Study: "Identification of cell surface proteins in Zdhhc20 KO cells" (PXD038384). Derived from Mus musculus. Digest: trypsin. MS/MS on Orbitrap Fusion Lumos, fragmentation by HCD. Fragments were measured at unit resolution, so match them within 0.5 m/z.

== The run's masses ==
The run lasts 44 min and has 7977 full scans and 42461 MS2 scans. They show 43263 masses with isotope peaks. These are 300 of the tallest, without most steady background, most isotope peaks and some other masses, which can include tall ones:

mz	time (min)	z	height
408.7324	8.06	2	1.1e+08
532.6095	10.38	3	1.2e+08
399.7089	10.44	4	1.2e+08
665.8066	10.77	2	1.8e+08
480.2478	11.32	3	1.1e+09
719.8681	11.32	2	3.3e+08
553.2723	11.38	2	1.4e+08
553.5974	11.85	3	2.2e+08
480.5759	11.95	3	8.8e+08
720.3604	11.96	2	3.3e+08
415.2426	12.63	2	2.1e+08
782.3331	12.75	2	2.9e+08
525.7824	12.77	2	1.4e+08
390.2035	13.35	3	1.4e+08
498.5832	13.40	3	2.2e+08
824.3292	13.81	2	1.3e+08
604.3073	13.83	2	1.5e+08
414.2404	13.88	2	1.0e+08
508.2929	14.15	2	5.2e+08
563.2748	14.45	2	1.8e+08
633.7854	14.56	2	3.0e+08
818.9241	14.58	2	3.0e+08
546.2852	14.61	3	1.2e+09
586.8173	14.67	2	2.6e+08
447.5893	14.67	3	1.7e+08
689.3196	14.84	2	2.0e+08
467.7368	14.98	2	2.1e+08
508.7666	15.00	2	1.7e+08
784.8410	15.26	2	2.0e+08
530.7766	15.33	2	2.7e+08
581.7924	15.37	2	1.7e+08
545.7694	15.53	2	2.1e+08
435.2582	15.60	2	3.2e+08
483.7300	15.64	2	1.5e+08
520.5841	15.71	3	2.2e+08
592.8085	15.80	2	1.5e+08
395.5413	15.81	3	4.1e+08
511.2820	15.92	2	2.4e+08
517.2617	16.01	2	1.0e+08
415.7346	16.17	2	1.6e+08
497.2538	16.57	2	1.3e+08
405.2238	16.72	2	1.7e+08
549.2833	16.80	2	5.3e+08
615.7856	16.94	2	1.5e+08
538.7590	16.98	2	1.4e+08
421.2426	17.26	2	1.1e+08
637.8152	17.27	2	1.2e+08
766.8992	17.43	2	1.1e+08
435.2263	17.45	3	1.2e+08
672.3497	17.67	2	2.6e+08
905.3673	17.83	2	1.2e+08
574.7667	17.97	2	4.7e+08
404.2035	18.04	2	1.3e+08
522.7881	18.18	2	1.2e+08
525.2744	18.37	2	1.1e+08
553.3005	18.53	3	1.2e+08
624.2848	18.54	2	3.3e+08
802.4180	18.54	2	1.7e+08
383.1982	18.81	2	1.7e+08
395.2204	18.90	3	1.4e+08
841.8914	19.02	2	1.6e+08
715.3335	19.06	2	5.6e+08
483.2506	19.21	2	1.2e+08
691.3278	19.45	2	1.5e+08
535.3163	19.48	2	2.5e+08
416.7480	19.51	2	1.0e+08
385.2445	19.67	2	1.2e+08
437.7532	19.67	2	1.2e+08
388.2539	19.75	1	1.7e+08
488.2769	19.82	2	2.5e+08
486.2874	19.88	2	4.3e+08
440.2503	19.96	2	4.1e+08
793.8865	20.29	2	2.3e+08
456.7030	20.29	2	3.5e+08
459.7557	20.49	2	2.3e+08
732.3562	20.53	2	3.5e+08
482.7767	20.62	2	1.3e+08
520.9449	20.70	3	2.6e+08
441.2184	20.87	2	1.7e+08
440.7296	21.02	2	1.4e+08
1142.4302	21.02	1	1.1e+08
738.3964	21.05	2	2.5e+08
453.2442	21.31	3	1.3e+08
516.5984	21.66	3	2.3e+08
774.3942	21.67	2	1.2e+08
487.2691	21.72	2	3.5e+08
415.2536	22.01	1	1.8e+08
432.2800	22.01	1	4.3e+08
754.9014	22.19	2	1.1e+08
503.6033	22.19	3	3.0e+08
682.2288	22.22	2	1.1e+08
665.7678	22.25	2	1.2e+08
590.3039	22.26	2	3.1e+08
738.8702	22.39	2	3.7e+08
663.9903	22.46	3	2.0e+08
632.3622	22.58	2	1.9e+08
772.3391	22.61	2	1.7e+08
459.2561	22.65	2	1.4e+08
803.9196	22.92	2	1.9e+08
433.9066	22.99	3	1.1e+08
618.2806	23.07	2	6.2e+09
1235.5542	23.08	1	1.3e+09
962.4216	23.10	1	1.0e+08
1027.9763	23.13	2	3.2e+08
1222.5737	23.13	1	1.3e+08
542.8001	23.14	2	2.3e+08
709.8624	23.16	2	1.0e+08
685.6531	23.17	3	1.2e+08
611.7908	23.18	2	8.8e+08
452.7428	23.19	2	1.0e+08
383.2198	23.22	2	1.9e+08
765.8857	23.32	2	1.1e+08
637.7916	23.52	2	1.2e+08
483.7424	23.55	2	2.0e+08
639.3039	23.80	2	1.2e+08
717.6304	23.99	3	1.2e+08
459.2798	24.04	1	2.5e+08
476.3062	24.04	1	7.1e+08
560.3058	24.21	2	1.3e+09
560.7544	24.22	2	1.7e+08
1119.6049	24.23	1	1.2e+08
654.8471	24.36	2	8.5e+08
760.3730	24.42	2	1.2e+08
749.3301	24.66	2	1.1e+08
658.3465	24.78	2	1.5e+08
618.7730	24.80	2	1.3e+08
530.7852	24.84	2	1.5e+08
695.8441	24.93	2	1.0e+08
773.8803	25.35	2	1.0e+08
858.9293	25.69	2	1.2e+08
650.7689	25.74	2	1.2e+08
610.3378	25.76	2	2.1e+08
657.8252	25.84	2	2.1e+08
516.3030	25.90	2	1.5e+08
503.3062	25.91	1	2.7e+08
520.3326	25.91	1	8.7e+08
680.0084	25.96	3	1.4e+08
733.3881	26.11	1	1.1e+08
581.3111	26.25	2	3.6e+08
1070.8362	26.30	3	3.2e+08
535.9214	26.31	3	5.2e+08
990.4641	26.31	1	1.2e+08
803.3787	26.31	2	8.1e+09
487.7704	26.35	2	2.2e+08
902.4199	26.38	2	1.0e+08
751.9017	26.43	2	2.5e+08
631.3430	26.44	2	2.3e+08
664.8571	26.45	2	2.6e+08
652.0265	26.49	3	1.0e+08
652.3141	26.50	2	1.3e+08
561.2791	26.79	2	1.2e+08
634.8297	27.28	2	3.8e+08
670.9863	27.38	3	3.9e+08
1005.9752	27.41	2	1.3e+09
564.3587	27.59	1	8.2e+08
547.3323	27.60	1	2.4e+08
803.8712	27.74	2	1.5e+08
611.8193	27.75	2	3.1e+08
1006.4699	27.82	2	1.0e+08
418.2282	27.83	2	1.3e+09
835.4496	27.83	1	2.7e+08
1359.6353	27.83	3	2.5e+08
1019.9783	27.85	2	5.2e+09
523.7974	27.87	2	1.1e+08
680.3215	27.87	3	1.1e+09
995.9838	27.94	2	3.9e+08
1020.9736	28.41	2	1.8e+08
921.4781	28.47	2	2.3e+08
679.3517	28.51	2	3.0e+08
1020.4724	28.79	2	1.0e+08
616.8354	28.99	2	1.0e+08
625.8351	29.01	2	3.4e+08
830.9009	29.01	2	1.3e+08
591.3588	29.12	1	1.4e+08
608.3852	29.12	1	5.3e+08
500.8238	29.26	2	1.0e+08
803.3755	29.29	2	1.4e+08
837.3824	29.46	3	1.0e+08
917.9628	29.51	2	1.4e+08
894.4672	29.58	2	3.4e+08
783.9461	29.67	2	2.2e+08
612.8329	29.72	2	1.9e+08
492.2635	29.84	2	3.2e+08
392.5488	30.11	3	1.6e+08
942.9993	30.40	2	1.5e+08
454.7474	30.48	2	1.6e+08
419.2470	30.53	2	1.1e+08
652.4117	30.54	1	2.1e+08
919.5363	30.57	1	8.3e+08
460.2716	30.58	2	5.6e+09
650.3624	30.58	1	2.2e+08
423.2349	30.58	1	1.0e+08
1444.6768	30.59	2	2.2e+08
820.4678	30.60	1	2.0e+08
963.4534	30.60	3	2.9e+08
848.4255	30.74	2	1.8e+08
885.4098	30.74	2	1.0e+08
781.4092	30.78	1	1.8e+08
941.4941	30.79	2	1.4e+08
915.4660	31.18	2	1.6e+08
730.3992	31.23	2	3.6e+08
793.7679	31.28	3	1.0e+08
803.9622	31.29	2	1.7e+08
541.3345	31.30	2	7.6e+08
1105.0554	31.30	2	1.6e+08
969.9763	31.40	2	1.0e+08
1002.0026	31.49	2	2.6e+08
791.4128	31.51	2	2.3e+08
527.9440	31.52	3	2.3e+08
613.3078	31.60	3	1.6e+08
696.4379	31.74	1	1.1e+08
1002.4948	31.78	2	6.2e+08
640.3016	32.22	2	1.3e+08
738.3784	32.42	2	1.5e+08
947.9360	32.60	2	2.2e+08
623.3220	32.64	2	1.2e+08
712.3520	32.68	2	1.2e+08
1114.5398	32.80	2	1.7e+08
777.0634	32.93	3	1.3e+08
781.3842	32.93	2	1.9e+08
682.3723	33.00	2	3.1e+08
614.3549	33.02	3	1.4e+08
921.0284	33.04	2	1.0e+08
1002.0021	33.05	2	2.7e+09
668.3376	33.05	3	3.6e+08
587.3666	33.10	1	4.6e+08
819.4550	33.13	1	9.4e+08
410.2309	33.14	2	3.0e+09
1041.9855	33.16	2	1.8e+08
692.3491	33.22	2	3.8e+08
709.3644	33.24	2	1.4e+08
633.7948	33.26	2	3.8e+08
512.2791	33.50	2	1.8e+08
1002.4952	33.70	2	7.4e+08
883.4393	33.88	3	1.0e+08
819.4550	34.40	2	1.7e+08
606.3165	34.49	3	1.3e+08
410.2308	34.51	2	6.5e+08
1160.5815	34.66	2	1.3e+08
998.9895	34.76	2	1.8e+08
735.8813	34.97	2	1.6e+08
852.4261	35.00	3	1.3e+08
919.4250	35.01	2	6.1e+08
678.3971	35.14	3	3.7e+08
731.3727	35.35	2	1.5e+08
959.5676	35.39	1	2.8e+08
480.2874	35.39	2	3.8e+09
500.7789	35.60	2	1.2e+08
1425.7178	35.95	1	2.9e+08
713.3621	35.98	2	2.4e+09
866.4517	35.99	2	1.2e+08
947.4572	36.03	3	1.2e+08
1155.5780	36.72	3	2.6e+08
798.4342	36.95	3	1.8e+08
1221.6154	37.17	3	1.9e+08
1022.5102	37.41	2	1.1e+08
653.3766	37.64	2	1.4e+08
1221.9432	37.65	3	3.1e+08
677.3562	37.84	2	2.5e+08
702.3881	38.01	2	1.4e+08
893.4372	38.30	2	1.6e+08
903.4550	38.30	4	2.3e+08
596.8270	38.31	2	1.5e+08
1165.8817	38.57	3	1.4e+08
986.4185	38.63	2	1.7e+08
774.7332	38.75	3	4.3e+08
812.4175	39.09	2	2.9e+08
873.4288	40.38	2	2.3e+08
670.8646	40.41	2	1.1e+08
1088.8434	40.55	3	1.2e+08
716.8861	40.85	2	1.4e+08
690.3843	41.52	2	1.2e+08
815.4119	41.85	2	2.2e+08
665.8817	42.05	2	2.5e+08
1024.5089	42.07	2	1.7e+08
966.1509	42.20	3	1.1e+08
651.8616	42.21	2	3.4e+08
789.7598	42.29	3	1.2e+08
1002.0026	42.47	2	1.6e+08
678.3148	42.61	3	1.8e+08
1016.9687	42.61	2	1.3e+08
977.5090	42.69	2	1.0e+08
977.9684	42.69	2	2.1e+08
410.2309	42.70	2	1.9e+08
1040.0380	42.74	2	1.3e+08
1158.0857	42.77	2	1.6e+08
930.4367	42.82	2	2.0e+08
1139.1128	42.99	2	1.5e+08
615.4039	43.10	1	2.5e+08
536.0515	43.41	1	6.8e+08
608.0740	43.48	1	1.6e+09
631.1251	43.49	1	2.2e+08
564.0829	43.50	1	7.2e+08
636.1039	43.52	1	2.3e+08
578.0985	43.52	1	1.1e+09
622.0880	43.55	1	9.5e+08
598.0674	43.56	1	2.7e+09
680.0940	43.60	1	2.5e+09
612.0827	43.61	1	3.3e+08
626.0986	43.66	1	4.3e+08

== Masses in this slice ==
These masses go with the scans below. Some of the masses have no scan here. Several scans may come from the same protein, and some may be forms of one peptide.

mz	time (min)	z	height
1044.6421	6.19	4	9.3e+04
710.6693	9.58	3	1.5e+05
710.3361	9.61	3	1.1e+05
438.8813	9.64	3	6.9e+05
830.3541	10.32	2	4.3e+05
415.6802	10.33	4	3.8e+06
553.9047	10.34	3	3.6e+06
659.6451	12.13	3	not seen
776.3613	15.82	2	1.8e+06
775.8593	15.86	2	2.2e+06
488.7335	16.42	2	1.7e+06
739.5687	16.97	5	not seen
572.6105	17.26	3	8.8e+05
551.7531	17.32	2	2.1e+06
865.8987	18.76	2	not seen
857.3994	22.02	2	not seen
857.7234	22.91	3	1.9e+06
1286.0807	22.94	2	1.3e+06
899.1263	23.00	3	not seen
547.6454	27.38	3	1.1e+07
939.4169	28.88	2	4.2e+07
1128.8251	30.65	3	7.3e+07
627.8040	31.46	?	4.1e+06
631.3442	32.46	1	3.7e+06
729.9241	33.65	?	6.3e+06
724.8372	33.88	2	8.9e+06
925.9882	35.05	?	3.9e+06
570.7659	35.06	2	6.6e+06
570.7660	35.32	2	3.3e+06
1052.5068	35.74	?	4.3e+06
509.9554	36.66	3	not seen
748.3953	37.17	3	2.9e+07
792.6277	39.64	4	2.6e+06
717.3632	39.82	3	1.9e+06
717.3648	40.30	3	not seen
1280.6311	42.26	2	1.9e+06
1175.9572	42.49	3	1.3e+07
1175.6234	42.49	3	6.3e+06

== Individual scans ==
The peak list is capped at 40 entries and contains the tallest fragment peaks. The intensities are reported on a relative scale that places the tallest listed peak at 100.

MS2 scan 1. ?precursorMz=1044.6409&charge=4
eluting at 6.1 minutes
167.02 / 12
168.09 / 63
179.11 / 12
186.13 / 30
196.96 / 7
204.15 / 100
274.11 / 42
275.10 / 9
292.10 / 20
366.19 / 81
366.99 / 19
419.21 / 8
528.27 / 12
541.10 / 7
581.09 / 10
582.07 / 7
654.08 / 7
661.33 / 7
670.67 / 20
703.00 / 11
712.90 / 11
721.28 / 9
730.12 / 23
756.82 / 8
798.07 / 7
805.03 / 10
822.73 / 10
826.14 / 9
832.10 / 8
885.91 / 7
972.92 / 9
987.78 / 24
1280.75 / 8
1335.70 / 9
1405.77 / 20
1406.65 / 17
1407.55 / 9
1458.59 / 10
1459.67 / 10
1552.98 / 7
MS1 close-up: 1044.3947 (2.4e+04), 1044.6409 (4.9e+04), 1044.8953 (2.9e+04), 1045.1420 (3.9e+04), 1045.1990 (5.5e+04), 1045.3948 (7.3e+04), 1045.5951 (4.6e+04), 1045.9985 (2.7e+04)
Sequences that fit: not identified

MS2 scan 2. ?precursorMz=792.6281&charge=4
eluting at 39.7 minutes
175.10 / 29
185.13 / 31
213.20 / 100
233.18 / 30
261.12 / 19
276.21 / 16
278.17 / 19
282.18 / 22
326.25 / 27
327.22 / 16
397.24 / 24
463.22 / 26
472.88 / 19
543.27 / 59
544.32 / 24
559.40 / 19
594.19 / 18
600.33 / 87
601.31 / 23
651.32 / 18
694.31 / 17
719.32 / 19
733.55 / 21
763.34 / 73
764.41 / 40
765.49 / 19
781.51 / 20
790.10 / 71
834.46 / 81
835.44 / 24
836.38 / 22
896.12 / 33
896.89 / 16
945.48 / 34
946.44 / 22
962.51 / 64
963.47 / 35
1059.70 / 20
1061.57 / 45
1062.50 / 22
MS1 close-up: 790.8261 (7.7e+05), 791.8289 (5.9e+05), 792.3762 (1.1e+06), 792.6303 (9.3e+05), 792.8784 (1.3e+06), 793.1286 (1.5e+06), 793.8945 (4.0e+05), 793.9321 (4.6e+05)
Sequences that fit: none found

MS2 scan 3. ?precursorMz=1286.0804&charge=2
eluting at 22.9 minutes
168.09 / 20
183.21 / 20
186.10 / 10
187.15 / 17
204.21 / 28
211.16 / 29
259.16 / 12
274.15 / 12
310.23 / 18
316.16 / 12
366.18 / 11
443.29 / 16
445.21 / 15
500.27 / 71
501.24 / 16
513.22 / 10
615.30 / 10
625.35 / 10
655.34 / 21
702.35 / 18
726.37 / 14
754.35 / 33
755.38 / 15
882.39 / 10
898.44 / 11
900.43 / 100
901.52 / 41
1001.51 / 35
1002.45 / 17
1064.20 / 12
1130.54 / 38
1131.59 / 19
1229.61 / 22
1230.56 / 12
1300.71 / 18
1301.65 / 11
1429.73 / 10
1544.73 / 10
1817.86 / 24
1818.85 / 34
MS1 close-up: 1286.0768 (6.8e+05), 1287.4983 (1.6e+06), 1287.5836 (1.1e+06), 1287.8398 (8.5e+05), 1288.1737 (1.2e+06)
Sequences that fit: {"GEEEPLVGSEDEAVETPTSDGPQAK": "99%"}
Protein: Leukosialin (Spn, P15702)
Peak annotations:
b2	187.15
b3	316.16
y4	443.29
b4	445.21
y5	500.27
y5+i	501.24
y6	615.30
b6	655.34
y7	702.35
a7	726.37
b7	754.35
b7+i	755.38
y9-H2O	882.39
b9	898.44
y9	900.43
y9+i	901.52
y10	1001.51
y10+i	1002.45
y21^2	1064.20
y11	1130.54
y11+i	1131.59
y12	1229.61
y12+i	1230.56
y13	1300.71
y13+i	1301.65
y14	1429.73
y15	1544.73
y18	1817.86

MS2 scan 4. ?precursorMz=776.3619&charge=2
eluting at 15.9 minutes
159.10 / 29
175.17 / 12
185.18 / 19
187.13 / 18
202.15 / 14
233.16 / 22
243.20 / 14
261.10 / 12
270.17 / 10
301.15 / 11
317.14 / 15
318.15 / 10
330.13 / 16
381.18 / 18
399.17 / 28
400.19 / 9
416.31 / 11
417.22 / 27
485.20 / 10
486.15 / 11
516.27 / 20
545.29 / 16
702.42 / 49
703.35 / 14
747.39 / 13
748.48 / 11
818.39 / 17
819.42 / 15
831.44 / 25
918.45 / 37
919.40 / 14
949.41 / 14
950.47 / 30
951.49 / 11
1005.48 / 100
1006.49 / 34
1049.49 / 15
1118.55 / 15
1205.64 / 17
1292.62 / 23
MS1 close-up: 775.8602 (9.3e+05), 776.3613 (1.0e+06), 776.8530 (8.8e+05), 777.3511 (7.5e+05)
Sequences that fit: {"SVNSDVMASDNGGAVK at M+1": "90%"}
Protein: TGF-beta receptor type-2 (Tgfbr2, Q62312)
Peak annotations:
a2	159.10
b2	187.13
b3	301.15
y3	317.14
b5-H2O	485.20
b5-NH3	486.15
y6	545.29
y8	747.39
y9	818.39
y10	949.41

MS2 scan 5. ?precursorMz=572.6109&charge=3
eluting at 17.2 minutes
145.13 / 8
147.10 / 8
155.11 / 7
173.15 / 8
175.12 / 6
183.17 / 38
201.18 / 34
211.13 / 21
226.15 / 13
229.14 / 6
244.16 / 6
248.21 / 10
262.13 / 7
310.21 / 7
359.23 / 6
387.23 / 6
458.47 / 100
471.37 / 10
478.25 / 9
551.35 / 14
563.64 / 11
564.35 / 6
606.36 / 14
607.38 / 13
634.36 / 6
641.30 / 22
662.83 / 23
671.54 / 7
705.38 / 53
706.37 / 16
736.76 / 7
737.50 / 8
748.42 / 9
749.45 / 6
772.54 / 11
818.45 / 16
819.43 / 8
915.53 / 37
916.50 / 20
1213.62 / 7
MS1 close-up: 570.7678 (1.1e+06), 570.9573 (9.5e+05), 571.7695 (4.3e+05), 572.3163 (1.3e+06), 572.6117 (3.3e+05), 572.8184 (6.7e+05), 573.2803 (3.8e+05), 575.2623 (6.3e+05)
Sequences that fit: {"ATAMQSSGSFNYARPK": "99%"}
Protein: Palladin (Palld, Q9ET54)
Peak annotations:
a2	145.13
y1	147.10
b2-H2O	155.11
b2	173.15
b3-H2O or y2-H2O	226.15
y4	471.37
y10^2	563.64
y5	634.36
y12^2	671.54
y6	748.42
y6+i	749.45
y14^2	772.54
y11	1213.62

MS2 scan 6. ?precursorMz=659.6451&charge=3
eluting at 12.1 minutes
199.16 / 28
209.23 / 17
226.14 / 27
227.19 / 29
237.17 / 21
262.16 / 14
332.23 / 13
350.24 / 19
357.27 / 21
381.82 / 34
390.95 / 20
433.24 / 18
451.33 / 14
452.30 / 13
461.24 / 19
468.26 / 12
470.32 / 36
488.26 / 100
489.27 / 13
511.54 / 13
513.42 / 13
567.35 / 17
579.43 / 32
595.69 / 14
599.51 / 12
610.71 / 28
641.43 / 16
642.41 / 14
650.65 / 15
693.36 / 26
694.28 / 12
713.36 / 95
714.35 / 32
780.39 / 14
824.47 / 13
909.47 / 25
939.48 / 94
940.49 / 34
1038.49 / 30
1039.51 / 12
Sequences that fit: {"HVLTQNSEEPEPQPEDK": "99%"}
Protein: Mucin-like protein 3 (Mucl3, Q3TNW5)
Peak annotations:
a2	209.23
b4^2	226.14
b2	237.17
y2	262.16
b3-H2O	332.23
b3	350.24
y6^2	357.27
b7^2	390.95
b4-H2O	433.24
b4	451.33
y8-H2O^2	461.24
y8^2	470.32
y4	488.26
y4+i	489.27
b5	579.43
y10^2	599.51
b6	693.36
b6+i	694.28
y6	713.36
y6+i	714.35
b7	780.39
y7-H2O	824.47
b8	909.47
y8	939.48
y8+i	940.49
b9	1038.49
b9+i	1039.51

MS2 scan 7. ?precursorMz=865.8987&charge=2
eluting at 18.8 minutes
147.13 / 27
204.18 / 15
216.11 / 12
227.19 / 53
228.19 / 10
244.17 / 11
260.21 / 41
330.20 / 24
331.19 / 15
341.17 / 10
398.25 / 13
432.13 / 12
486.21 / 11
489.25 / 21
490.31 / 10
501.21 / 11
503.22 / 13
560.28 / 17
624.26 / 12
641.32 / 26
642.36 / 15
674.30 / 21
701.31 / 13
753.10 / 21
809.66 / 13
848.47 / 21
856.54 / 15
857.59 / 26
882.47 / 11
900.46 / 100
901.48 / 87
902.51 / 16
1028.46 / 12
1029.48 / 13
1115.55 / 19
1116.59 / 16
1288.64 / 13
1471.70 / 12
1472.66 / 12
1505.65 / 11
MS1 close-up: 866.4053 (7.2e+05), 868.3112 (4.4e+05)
Sequences that fit: {"(+42.01)-ALCNGDSKPENAGGDLK": "90%"}
Protein: GMP synthase [glutamine-hydrolyzing] (Gmps, Q3THK7)
Peak annotations:
y1	147.13
b2	227.19
y2	260.21
b3	330.20
y4	432.13
y5	489.25
b5	501.21
y6	560.28
y7	674.30
y14^2	701.31
y15^2	753.10
y16^2	809.66
y9-H2O	882.47
y9	900.46
y10	1028.46
a10	1029.48
y11	1115.55
y11+i	1116.59
b15	1471.70
b15+i	1472.66

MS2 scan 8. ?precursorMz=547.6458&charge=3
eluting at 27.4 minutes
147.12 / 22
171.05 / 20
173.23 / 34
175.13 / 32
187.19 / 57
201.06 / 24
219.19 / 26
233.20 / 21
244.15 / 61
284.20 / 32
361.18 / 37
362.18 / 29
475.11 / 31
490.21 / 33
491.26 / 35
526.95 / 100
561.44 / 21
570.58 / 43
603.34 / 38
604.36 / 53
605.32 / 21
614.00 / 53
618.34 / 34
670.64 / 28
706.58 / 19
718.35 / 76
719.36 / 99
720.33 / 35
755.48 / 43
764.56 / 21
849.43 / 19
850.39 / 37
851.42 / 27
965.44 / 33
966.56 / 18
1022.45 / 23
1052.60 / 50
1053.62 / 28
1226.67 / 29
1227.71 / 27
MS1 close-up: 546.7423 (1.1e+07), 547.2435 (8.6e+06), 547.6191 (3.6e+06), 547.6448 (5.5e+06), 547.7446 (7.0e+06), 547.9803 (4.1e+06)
Sequences that fit: {"ISTISSPSLHGLTSLK": "99%"}
Protein: Leucine-rich repeat transmembrane protein FLRT3 (Flrt3, Q8BGT1)
Peak annotations:
y1	147.12
a2	173.23
b2	201.06
y10^2	526.95
y5	561.44
y11^2	570.58
y12^2	614.00
y6	618.34
y13^2	670.64
y7	755.48
y15^2	764.56
y10	1052.60
y10+i	1053.62
y12	1226.67
y12+i	1227.71

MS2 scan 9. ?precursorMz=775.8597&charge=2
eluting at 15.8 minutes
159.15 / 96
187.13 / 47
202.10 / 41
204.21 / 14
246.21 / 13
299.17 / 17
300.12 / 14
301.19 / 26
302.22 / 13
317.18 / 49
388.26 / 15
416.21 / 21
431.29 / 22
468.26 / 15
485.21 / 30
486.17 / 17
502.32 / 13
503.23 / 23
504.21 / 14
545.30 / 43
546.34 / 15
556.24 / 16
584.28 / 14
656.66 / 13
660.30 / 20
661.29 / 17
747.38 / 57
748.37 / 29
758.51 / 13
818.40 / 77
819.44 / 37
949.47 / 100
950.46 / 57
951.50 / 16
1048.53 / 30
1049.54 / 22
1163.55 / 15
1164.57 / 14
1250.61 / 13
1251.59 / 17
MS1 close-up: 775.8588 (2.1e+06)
Sequences that fit: {"SVNSDVMASDNGGAVK": "99%"}
Protein: TGF-beta receptor type-2 (Tgfbr2, Q62312)
Peak annotations:
a2	159.15
b2	187.13
y2	246.21
y3-H2O	299.17
b3	301.19
y3	317.18
b4	388.26
y5	431.29
b5-H2O	485.21
b5	503.23
y6	545.30
y6+i	546.34
b6-H2O	584.28
y7	660.30
y8	747.38
y8+i	748.37
y9	818.40
y9+i	819.44
y10	949.47
y10+i	950.46
y11	1048.53
y11+i	1049.54
y12	1163.55
y12+i	1164.57
y13	1250.61

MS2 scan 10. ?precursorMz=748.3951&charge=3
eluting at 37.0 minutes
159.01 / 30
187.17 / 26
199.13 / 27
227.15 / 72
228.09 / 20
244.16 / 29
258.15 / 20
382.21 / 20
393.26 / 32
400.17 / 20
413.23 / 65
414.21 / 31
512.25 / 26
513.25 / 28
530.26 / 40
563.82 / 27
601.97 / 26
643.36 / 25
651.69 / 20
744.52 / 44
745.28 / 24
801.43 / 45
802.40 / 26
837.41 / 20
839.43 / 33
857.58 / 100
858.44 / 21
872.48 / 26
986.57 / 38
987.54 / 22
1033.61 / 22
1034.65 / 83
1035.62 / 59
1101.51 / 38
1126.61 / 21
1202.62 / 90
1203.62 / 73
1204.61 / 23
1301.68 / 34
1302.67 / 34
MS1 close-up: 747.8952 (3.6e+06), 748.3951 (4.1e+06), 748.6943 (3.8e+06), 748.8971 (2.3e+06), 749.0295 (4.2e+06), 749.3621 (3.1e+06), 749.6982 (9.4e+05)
Sequences that fit: no confident match

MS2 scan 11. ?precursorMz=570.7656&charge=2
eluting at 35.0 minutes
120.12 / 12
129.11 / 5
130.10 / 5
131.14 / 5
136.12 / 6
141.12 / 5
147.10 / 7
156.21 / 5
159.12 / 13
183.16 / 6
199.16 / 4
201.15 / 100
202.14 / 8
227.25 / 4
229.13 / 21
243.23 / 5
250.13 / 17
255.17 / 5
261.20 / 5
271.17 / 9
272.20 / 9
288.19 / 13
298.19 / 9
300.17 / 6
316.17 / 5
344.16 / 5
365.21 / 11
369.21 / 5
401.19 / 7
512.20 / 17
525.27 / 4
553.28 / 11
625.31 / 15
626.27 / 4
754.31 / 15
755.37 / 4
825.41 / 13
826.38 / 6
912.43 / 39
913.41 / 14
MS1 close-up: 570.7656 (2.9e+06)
Sequences that fit: {"DLSAELFDCK": "99%"}
Protein: Leucine-rich repeat transmembrane protein FLRT3 (Flrt3, Q8BGT1)
Peak annotations:
imm F	120.12
y1-H2O	129.11
y1-NH3	130.10
y1	147.10
a2	201.15
b2	229.13
y2	250.13
a3	288.19
b3-H2O	298.19
b3	316.17
y3	365.21
b4-H2O	369.21
y4	512.20
y5	625.31
y5+i	626.27
y6	754.31
y6+i	755.37
y7	825.41
y7+i	826.38
y8	912.43
y8+i	913.41

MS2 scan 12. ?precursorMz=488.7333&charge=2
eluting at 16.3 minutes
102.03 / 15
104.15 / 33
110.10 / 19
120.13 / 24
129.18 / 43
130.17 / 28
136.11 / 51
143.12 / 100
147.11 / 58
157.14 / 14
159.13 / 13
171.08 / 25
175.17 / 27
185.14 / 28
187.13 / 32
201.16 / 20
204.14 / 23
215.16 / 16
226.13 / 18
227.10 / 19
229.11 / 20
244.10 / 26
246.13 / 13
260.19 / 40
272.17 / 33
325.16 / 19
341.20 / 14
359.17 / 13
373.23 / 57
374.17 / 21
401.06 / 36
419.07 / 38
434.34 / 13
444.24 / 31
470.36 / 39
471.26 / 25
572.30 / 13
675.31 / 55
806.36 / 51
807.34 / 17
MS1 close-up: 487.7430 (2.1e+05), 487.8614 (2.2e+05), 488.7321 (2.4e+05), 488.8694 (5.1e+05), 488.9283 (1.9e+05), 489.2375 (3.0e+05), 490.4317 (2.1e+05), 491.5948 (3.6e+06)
Sequences that fit: {"GLMCQAPEK": "99%"}
Protein: Leucine-rich repeat transmembrane protein FLRT3 (Flrt3, Q8BGT1)
Peak annotations:
imm M	104.15
y1-H2O	129.18
a2	143.12
y1	147.11
b2	171.08
y3	373.23
y3+i	374.17
y4	444.24
y5	572.30
y6	675.31
y7	806.36
y7+i	807.34

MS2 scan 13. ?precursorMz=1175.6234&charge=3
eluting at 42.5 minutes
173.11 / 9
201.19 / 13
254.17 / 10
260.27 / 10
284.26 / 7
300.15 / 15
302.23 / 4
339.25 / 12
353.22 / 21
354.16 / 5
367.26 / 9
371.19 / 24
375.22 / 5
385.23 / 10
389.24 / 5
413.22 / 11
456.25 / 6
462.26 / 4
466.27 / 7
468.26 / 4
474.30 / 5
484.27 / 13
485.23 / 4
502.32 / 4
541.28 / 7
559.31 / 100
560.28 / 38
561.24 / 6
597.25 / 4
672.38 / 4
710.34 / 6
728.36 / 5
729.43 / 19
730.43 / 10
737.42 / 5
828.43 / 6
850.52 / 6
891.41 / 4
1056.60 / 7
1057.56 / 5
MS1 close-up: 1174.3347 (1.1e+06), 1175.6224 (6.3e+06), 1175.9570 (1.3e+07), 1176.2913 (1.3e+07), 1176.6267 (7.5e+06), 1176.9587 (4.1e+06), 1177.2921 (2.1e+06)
Sequences that fit: {"SLTSIPVGIPEDATTLYLQNNQINNVGIPSDLK": "90%"}
Protein: Leucine-rich repeat transmembrane protein FLRT3 (Flrt3, Q8BGT1)
Peak annotations:
a2	173.11
b2	201.19
y2	260.27
b3-H2O	284.26
b6^2	300.15
b3	302.23
b4-H2O	371.19
y3	375.22
b4	389.24
y4	462.26
a5	474.30
b5-H2O	484.27
b5-H2O+i	485.23
b5	502.32
y5-H2O	541.28
y5	559.31
y5+i	560.28
y6	672.38
y7	729.43
y7+i	730.43
b8-H2O	737.42
y8	828.43
b9-H2O	850.52
y10	1056.60

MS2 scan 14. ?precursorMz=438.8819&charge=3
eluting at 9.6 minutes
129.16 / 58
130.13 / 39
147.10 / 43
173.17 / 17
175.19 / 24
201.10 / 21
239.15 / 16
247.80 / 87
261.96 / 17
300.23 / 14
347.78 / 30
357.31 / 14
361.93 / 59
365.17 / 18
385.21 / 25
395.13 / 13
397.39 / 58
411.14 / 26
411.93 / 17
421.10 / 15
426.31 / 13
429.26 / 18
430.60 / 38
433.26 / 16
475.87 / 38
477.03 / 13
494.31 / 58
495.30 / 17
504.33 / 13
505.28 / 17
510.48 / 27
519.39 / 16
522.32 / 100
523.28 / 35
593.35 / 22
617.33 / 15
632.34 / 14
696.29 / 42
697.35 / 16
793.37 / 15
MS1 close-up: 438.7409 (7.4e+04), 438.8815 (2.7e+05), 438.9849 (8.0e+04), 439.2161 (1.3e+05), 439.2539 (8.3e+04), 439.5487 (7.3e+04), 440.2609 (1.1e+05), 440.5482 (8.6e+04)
Sequences that fit: {"VREHPCVESMK": "99%"}
Protein: TGF-beta receptor type-2 (Tgfbr2, Q62312)
Peak annotations:
y1	147.10
b2-NH3	239.15
y4^2	247.80
a3	357.31
b6^2	361.93
y3	365.17
b3	385.21
y7^2	397.39
b7^2	411.14
p-H2O^3	433.26
b8^2	475.87
y4	494.31
y4+i	495.30
b4-H2O	504.33
b4-NH3	505.28
b9^2	519.39
b4	522.32
b4+i	523.28
y5	593.35
y6	696.29
y6+i	697.35
y7	793.37

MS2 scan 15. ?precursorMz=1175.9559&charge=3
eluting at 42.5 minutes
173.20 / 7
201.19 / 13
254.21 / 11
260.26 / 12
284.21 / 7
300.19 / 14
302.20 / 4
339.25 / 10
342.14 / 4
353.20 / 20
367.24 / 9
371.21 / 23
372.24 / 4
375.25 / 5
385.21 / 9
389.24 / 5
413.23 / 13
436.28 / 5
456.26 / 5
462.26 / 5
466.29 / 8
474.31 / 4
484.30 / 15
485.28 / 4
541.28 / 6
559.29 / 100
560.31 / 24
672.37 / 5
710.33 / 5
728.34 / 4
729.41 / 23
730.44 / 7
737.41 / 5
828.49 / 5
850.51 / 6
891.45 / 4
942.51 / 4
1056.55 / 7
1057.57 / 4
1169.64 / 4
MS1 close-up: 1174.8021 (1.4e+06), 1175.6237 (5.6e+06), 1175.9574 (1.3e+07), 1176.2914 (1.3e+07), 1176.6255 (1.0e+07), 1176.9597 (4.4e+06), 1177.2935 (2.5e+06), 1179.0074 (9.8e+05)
Sequences that fit: {"SLTSIPVGIPEDATTLYLQNNQINNVGIPSDLK at M+1": "85%", "anything else": "15%"}
Protein: Leucine-rich repeat transmembrane protein FLRT3 (Flrt3, Q8BGT1)
Peak annotations:
a2	173.20
b2	201.19
y2	260.26
b3-H2O	284.21
b6^2	300.19
b3	302.20
b4-H2O	371.21
b4-H2O+i	372.24
y3	375.25
b4	389.24
y4	462.26
a5	474.31
b5-H2O	484.30
b5-H2O+i	485.28
y5-H2O	541.28
y5	559.29
y5+i	560.31
y6	672.37
y7	729.41
y7+i	730.44
b8-H2O	737.41
y8	828.49
b9-H2O	850.51
y9	942.51
y10	1056.55

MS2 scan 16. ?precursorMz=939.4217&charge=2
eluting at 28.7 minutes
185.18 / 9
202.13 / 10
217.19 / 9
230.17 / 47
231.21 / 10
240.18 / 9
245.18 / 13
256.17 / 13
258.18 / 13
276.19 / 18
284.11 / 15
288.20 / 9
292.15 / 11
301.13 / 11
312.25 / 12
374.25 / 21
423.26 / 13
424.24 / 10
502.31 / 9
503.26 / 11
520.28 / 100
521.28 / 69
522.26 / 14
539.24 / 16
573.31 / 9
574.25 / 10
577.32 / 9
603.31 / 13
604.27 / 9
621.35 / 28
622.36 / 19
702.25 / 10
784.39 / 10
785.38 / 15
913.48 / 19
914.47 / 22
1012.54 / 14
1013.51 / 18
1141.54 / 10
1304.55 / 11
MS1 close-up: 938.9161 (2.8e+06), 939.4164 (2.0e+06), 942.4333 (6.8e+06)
Sequences that fit: no peptide assigned

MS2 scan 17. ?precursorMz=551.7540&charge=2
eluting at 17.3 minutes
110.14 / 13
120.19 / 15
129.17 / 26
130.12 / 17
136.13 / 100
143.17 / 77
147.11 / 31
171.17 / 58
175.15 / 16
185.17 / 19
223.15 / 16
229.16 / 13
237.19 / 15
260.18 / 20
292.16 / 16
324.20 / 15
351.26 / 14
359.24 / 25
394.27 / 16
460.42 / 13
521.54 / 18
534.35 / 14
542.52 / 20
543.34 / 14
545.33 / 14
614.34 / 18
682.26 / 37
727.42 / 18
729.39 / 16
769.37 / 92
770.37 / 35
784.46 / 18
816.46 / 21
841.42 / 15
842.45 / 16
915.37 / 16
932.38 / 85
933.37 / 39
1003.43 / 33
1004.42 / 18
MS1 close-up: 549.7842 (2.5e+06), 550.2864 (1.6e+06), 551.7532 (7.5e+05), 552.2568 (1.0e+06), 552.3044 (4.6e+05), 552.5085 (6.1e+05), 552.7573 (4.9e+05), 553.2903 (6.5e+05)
Sequences that fit: {"VAYSCNNGFK": "99%"}
Protein: Complement decay-accelerating factor, GPI-anchored (Cd55, Q61475) (or a close relative)
Peak annotations:
imm F	120.19
y1-H2O	129.17
imm Y	136.13
a2	143.17
y1	147.11
b2	171.17
y3	351.26
y6	682.26
y7	769.37
y7+i	770.37
y8-NH3	915.37
y8	932.38
y8+i	933.37
y9	1003.43
y9+i	1004.42

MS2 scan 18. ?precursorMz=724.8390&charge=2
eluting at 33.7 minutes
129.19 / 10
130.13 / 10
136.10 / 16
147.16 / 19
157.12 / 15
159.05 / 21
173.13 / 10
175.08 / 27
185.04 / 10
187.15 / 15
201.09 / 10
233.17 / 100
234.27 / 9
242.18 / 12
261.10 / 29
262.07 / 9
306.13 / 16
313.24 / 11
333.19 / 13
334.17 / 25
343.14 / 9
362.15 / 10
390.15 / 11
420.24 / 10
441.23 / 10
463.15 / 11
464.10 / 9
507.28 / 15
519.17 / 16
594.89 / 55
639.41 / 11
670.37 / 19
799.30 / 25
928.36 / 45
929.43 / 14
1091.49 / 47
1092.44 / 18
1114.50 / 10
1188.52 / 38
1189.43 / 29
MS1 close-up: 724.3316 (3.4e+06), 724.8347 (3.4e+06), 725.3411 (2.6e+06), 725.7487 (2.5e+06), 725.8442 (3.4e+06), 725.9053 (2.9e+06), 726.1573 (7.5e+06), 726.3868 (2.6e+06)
Sequences that fit: {"IFPYEEYSSWK": "99%"}
Protein: TGF-beta receptor type-2 (Tgfbr2, Q62312)
Peak annotations:
y1-H2O	129.19
imm Y	136.10
y1	147.16
imm W	159.05
a2	233.17
b2	261.10
y2	333.19
y3	420.24
y4	507.28
y9^2	594.89
y5	670.37
y6	799.30
y7	928.36
y7+i	929.43
y8	1091.49
y8+i	1092.44
y9	1188.52
y9+i	1189.43

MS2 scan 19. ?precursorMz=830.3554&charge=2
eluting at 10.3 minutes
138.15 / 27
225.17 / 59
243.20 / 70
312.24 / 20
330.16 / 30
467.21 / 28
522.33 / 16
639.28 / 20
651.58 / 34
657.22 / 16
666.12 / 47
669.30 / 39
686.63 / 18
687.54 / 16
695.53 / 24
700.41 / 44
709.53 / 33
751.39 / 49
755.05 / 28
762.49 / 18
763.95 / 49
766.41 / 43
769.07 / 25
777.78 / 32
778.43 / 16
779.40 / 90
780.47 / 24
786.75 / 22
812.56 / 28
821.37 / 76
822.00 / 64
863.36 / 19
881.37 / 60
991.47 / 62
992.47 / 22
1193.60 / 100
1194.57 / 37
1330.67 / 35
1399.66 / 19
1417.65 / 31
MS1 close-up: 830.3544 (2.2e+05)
Sequences that fit: {"SYRDSGIPDSDHSHS": "99%"}
Protein: Leucine-rich repeat transmembrane protein FLRT3 (Flrt3, Q8BGT1)
Peak annotations:
y2-H2O	225.17
y2	243.20
y3-H2O	312.24
y3	330.16
y4	467.21
b4	522.33
b6 or b12^2	666.12
y6	669.30
b13^2	709.53
b7-NH3	762.49
b7	779.40
b7+i	780.47
y14^2	786.75
p-H2O^2	821.37
y8-H2O	863.36
y8	881.37
b9	991.47
b9+i	992.47
b11	1193.60
b11+i	1194.57
b12	1330.67
b13-H2O	1399.66
b13	1417.65

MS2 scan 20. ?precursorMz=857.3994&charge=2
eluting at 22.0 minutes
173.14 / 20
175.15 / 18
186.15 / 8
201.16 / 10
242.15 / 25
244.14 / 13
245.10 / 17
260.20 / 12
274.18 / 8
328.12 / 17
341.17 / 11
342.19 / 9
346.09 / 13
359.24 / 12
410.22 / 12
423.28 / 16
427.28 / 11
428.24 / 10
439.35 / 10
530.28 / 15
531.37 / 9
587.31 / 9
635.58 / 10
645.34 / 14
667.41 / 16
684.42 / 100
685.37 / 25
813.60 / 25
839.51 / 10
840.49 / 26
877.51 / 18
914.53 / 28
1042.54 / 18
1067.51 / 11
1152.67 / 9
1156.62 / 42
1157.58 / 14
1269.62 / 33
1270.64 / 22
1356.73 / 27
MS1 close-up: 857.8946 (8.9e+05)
Sequences that fit: {"DETVSDCSPHIANIGR": "99%"}
Protein: F-actin-capping protein subunit beta (Capzb, P47757)
Peak annotations:
y1	175.15
b2	245.10
b3-H2O	328.12
b3	346.09
b4-H2O	427.28
y8^2	439.35
y5	530.28
y12^2	635.58
y8	877.51
y10	1067.51
y12	1269.62
y12+i	1270.64

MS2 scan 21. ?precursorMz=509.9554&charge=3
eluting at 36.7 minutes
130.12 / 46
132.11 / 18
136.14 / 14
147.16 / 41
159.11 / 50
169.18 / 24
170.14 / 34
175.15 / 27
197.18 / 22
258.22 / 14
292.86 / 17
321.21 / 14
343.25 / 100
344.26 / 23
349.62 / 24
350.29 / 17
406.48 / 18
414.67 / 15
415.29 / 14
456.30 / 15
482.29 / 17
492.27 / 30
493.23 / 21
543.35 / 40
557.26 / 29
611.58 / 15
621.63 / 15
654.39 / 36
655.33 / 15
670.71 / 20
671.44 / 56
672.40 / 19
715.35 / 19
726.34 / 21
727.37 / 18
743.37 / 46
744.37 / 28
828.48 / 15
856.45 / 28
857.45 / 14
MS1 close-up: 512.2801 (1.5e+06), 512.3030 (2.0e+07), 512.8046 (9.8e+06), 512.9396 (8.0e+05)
Sequences that fit: {"WVRDWLQSLPVK at M+1": "99%"}
Protein: Leucine-rich repeat transmembrane protein FLRT3 (Flrt3, Q8BGT1)
Peak annotations:
y1-NH3	130.12
y1	147.16
imm W	159.11
a2	258.22
y3	343.25
y10^3	414.67
y4	456.30
y5	543.35
b4	557.26
y10^2	621.63
y6	671.44
y6+i	672.40
a5	715.35
b5-NH3	726.34
b5	743.37
b5+i	744.37
b6	856.45
b6+i	857.45

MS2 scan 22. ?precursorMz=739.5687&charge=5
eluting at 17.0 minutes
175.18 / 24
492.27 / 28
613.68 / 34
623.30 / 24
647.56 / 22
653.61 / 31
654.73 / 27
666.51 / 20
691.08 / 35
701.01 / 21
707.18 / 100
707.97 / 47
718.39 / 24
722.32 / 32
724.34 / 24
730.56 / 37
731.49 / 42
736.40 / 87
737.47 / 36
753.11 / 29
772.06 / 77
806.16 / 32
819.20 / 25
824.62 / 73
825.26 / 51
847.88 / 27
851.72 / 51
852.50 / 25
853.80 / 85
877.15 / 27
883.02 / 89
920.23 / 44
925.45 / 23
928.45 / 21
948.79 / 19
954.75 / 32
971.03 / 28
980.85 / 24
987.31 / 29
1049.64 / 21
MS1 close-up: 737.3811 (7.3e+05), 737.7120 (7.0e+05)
Sequences that fit: {"APPQTQLPSGASSGTGSASATHGGAPLPGTRGPGASVHDR at M+1": "90%"}
Protein: Large proline-rich protein BAG6 (Bag6, Q9Z1R2)
Peak annotations:
y1	175.18
b6	623.30
y20^3	647.56
b7-H2O	718.39
y7-NH3	724.34
b7	736.40
b7+i	737.47
y24^3	753.11
y25^3	772.06
y27^3	824.62
y18^2	851.72
y28^3	853.80
y19^2 or b9	920.23
y31^3	925.45
y22^2	1049.64

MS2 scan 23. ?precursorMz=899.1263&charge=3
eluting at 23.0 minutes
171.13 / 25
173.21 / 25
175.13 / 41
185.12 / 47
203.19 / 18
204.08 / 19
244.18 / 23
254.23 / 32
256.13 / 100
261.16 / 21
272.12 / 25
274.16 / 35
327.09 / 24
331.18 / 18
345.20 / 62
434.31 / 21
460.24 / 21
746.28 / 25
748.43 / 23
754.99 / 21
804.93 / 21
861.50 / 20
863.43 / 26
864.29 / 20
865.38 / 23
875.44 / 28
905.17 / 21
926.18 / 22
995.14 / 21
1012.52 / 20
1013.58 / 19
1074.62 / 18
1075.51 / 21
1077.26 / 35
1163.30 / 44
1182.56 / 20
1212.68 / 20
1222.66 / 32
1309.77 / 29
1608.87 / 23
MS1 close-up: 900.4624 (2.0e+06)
Sequences that fit: unknown

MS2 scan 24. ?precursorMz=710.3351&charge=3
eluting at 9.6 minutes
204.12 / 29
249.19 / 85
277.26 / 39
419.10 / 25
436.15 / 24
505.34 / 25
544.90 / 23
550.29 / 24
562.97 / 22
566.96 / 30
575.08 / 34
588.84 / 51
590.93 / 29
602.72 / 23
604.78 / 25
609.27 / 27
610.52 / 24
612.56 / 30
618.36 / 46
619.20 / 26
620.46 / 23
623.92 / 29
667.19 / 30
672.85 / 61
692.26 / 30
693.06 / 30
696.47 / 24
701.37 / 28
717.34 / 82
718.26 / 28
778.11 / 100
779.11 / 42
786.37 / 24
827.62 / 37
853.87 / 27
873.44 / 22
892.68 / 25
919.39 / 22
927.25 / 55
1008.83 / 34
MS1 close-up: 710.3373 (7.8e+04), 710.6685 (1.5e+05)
Sequences that fit: {"LYAQVHGNGQSEKPDENDK": "90%"}
Protein: Tetratricopeptide repeat protein 27 (Ttc27, Q8CD92)
Peak annotations:
a2	249.19
b2	277.26
y4	505.34
y17^3	618.36
y5	620.46
y11^2	623.92
y18^3	672.85
y6	717.34
y6+i	718.26
y14^2	778.11
y15^2	827.62
y17^2	927.25
y18^2	1008.83

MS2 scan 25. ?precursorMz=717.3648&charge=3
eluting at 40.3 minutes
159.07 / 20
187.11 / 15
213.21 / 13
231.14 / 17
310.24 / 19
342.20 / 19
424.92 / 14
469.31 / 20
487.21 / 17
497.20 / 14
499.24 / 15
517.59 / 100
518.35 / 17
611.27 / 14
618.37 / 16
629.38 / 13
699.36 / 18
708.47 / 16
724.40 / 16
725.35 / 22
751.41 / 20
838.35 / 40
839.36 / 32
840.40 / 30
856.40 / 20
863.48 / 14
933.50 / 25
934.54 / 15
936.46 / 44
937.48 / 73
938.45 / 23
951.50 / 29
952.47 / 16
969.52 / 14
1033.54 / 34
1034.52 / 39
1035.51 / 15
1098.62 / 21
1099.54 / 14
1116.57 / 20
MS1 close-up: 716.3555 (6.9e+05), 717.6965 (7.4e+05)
Sequences that fit: {"EEFVIHTIFPPN(+0.98)GMNLYK": "55%", "EEFVIHTIFPPNGMNLYK at M+1": "35%"}
A deamidated peptide is hard to tell from a heavier isotope of the unmodified one.
Protein: Leucine-rich repeat transmembrane protein FLRT3 (Flrt3, Q8BGT1)
Peak annotations (best match):
a2	231.14
y2	310.24
y8^2	469.31
b4-H2O	487.21
y9^2	517.59
b5	618.37
y6	725.35
b7-H2O	838.35
y7	840.40
b7	856.40
y8	937.48
y8+i	938.45
b8-H2O	951.50
b8-H2O+i	952.47
b8	969.52
y9	1034.52
y9+i	1035.51
b9	1116.57

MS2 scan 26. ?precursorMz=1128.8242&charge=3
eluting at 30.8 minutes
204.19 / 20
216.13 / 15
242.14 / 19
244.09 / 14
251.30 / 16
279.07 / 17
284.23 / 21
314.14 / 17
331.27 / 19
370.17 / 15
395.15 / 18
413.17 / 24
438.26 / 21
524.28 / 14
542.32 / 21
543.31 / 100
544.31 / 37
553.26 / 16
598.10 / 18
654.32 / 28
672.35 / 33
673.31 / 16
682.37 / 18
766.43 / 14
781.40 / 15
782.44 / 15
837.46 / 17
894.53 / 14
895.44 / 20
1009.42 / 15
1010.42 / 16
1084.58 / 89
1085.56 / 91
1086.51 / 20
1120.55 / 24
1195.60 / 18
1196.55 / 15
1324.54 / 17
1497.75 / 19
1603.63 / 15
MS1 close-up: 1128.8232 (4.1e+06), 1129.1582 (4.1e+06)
Sequences that fit: no reliable match

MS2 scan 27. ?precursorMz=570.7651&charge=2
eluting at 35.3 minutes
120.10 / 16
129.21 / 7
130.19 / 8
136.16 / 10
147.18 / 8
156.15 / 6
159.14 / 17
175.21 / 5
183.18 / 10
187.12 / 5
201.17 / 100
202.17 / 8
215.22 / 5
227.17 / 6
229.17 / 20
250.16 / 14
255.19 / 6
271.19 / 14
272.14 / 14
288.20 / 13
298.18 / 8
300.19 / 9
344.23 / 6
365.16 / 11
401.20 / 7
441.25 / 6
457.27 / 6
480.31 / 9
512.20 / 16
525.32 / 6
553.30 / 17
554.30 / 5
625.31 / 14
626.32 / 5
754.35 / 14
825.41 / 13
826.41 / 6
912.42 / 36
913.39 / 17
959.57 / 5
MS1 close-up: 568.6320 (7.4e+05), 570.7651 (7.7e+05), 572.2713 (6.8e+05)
The same precursor as scan 11 and at about the same time. Shared peaks include that scan's y1, y2, y3, y4, y5, y6, y7 and y8.
Sequences that fit: {"DLSAELFDCK": "99%"}
Protein: Leucine-rich repeat transmembrane protein FLRT3 (Flrt3, Q8BGT1)
Peak annotations:
imm F	120.10
y1-H2O	129.21
y1-NH3	130.19
y1	147.18
a2	201.17
b2	229.17
y2	250.16
a3	288.20
b3-H2O	298.18
y3	365.16
y4	512.20
y5	625.31
y5+i	626.32
y6	754.35
y7	825.41
y7+i	826.41
y8	912.42
y8+i	913.39

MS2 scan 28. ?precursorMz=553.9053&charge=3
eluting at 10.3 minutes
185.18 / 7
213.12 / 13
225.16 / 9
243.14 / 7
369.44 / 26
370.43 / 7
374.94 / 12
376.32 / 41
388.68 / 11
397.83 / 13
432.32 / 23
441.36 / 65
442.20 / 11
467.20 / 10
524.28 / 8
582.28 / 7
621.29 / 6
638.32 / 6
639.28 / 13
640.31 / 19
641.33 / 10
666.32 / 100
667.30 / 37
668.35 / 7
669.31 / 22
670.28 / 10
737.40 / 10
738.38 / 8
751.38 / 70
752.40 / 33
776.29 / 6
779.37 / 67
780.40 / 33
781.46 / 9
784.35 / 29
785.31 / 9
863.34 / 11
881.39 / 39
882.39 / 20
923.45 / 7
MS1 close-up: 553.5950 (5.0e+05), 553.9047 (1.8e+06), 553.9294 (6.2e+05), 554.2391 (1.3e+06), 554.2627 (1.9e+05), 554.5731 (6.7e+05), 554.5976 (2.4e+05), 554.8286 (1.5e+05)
Same neutral mass as scan 19, in a different charge state and at about the same time. Shared peaks include that scan's b7, y2, y4, y6 and y8.
Sequences that fit: {"SYRDSGIPDSDHSHS": "99%"}
Protein: Leucine-rich repeat transmembrane protein FLRT3 (Flrt3, Q8BGT1)
Peak annotations:
y2-H2O	225.16
y2	243.14
y8-H2O^2	432.32
y8^2	441.36
y4	467.20
y5	582.28
a6	638.32
b6	666.32
b6+i	667.30
y6	669.31
y6+i	670.28
b7	779.37
b7+i	780.40
y7	784.35
y7+i	785.31
y8-H2O	863.34
y8	881.39
y8+i	882.39

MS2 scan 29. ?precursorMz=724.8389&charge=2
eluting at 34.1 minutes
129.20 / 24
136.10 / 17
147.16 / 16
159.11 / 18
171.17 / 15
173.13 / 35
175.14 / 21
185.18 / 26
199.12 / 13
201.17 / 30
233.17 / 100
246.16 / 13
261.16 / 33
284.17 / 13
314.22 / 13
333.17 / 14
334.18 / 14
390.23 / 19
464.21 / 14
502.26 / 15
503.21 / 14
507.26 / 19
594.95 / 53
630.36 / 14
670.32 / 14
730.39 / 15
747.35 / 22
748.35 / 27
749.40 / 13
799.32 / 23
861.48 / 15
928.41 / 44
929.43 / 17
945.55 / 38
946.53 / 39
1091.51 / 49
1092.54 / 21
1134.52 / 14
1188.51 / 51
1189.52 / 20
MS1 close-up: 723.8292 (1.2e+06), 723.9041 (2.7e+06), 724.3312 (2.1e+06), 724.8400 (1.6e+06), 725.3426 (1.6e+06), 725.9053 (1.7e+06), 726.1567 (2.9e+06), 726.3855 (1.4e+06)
The same precursor as scan 18 and at about the same time. Recurring here: that scan's y2, y4, y5, y6, y7, y8, y9 and y9^2.
Sequences that fit: {"IFPYEEYSSWK": "99%"}
Protein: TGF-beta receptor type-2 (Tgfbr2, Q62312)
Peak annotations:
y1-H2O	129.20
imm Y	136.10
y1	147.16
imm W	159.11
a2	233.17
b2	261.16
y2	333.17
y4	507.26
y9^2	594.95
y5	670.32
y6	799.32
y7	928.41
y7+i	929.43
y8	1091.51
y8+i	1092.54
y9	1188.51
y9+i	1189.52

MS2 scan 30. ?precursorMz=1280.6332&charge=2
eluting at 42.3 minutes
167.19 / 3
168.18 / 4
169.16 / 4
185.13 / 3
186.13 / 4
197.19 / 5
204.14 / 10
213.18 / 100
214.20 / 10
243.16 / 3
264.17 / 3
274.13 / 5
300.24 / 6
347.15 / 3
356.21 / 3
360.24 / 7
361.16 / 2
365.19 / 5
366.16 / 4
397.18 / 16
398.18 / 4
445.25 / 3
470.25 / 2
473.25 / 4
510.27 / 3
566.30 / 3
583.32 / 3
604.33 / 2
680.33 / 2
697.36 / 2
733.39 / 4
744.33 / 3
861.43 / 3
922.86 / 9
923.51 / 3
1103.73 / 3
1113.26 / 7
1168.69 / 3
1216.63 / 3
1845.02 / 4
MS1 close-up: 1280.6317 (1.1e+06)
Sequences that fit: {"NSYPVYLMEQQNLNLNQIPSPP at M+1": "60%", "anything else": "40%"}
Protein: Mucin-like protein 3 (Mucl3, Q3TNW5), if the peptide is right
Peak annotations:
b2-NH3	185.13
y2	213.18
y3	300.24
b3-H2O	347.15
b3	365.19
y4	397.18
y4+i	398.18
b4-NH3	445.25
y5	510.27

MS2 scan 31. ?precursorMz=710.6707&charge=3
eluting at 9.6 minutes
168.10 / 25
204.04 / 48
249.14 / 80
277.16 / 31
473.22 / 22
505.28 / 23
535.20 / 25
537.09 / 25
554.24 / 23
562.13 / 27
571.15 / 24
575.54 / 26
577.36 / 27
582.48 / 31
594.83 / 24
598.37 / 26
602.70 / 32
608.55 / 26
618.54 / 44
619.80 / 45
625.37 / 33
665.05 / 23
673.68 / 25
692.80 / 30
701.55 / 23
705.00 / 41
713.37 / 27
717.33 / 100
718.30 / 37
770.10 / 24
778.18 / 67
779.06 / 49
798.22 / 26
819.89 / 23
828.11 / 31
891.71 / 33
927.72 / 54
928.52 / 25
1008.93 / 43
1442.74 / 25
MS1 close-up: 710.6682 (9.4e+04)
Against scan 24, this peptide measures about 1.01 Da heavier. The peaks in common include scan 24's b2, y4, y6, y14^2, y15^2, y17^2 and y18^2.
Sequences that fit: {"LYAQVHGN(+0.98)GQSEKPDENDK": "55%", "LYAQVHGNGQSEKPDENDK at M+1": "25%", "anything else": "20%"}
A deamidated peptide is hard to tell from a heavier isotope of the unmodified one.
Protein: Tetratricopeptide repeat protein 27 (Ttc27, Q8CD92), if the peptide is right
Peak annotations (best match):
a2	249.14
b2	277.16
y4	505.28
b10^2	535.20
b5	575.54
p-H2O^3	705.00
y6	717.33
y6+i	718.30
y14^2	778.18
y15^2	828.11
y16^2	891.71
y17^2	927.72
y18^2	1008.93

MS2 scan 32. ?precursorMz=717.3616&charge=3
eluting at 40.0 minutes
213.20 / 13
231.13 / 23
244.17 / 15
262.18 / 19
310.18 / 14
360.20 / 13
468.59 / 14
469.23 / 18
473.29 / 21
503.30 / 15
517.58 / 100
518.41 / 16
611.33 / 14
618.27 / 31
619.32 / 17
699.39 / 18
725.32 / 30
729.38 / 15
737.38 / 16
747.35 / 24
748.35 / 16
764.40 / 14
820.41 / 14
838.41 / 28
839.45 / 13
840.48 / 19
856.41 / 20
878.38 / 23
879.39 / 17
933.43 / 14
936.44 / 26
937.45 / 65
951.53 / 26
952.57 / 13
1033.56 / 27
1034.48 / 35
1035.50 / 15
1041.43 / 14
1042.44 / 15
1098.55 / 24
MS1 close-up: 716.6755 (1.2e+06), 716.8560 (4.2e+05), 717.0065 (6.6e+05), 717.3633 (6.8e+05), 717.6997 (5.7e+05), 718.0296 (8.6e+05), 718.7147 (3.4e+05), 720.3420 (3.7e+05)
Sequences that fit: {"EEFVIHTIFPPN(+0.98)GMNLYK": "85%", "anything else": "15%"}
Protein: Leucine-rich repeat transmembrane protein FLRT3 (Flrt3, Q8BGT1)
Peak annotations:
a2	231.13
y2	310.18
y8^2	469.23
y9^2	517.58
b5	618.27
b5+i	619.32
y6	725.32
b6-H2O	737.38
b7-H2O	838.41
b7-H2O+i	839.45
y7	840.48
b7	856.41
y8	937.45
b8-H2O	951.53
b8-H2O+i	952.57
y9	1034.48
y9+i	1035.50
b9-H2O	1098.55

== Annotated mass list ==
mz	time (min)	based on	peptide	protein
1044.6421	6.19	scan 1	not assigned	-
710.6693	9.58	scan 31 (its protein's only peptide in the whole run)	LYAQVHGN(+0.98)GQSEKPDENDK (uncertain)	Ttc27, if the peptide is right (rests on one peptide)
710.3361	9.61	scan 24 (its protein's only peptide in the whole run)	LYAQVHGNGQSEKPDENDK	Ttc27 (rests on one peptide)
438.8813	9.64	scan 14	VREHPCVESMK	Tgfbr2
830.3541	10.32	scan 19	SYRDSGIPDSDHSHS	Flrt3
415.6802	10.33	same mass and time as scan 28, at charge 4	SYRDSGIPDSDHSHS	Flrt3
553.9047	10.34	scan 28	SYRDSGIPDSDHSHS	Flrt3
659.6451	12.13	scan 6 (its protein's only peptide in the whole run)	HVLTQNSEEPEPQPEDK	Mucl3 (rests on one peptide)
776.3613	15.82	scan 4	SVNSDVMASDNGGAVK at M+1	Tgfbr2
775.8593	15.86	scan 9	SVNSDVMASDNGGAVK	Tgfbr2
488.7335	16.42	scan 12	GLMCQAPEK	Flrt3
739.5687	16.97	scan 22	APPQTQLPSGASSGTGSASATHGGAPLPGTRGPGASVHDR at M+1	Bag6
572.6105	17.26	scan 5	ATAMQSSGSFNYARPK	Palld
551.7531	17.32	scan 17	VAYSCNNGFK	Cd55 (or a close relative)
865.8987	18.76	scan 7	(+42.01)-ALCNGDSKPENAGGDLK	Gmps
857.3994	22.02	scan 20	DETVSDCSPHIANIGR	Capzb
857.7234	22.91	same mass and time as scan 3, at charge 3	GEEEPLVGSEDEAVETPTSDGPQAK	Spn
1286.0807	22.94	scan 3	GEEEPLVGSEDEAVETPTSDGPQAK	Spn
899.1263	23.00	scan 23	not assigned	-
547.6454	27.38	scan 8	ISTISSPSLHGLTSLK	Flrt3
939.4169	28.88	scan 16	not assigned	-
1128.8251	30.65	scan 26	not assigned	-
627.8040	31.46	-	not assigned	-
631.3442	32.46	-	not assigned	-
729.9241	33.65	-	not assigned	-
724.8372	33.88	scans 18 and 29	IFPYEEYSSWK	Tgfbr2
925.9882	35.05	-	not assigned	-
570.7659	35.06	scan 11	DLSAELFDCK	Flrt3
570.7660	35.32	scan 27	DLSAELFDCK	Flrt3
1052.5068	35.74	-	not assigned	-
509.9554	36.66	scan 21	WVRDWLQSLPVK at M+1	Flrt3
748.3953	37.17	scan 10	not assigned	-
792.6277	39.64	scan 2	not assigned	-
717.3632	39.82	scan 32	EEFVIHTIFPPN(+0.98)GMNLYK	Flrt3
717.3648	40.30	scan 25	EEFVIHTIFPPN(+0.98)GMNLYK (uncertain)	Flrt3
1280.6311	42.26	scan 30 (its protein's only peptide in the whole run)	NSYPVYLMEQQNLNLNQIPSPP at M+1 (uncertain)	Mucl3, if the peptide is right (rests on one peptide)
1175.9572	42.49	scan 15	SLTSIPVGIPEDATTLYLQNNQINNVGIPSDLK at M+1	Flrt3
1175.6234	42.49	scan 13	SLTSIPVGIPEDATTLYLQNNQINNVGIPSDLK	Flrt3

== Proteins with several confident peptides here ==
- Scans 4, 9, 14, 18 and 29: 3 peptides of TGF-beta receptor type-2 (Tgfbr2, Q62312). These scans cover residues 31-46, 278-288 and 478-488 of its 567 residues.
- Scans 8, 11, 12, 13, 15, 19, 21, 25, 27, 28 and 32: 7 peptides of Leucine-rich repeat transmembrane protein FLRT3 (Flrt3, Q8BGT1). These scans cover residues 48-80, 187-202, 315-326, 331-339, 347-356, 607-624 and 635-649 of its 649 residues.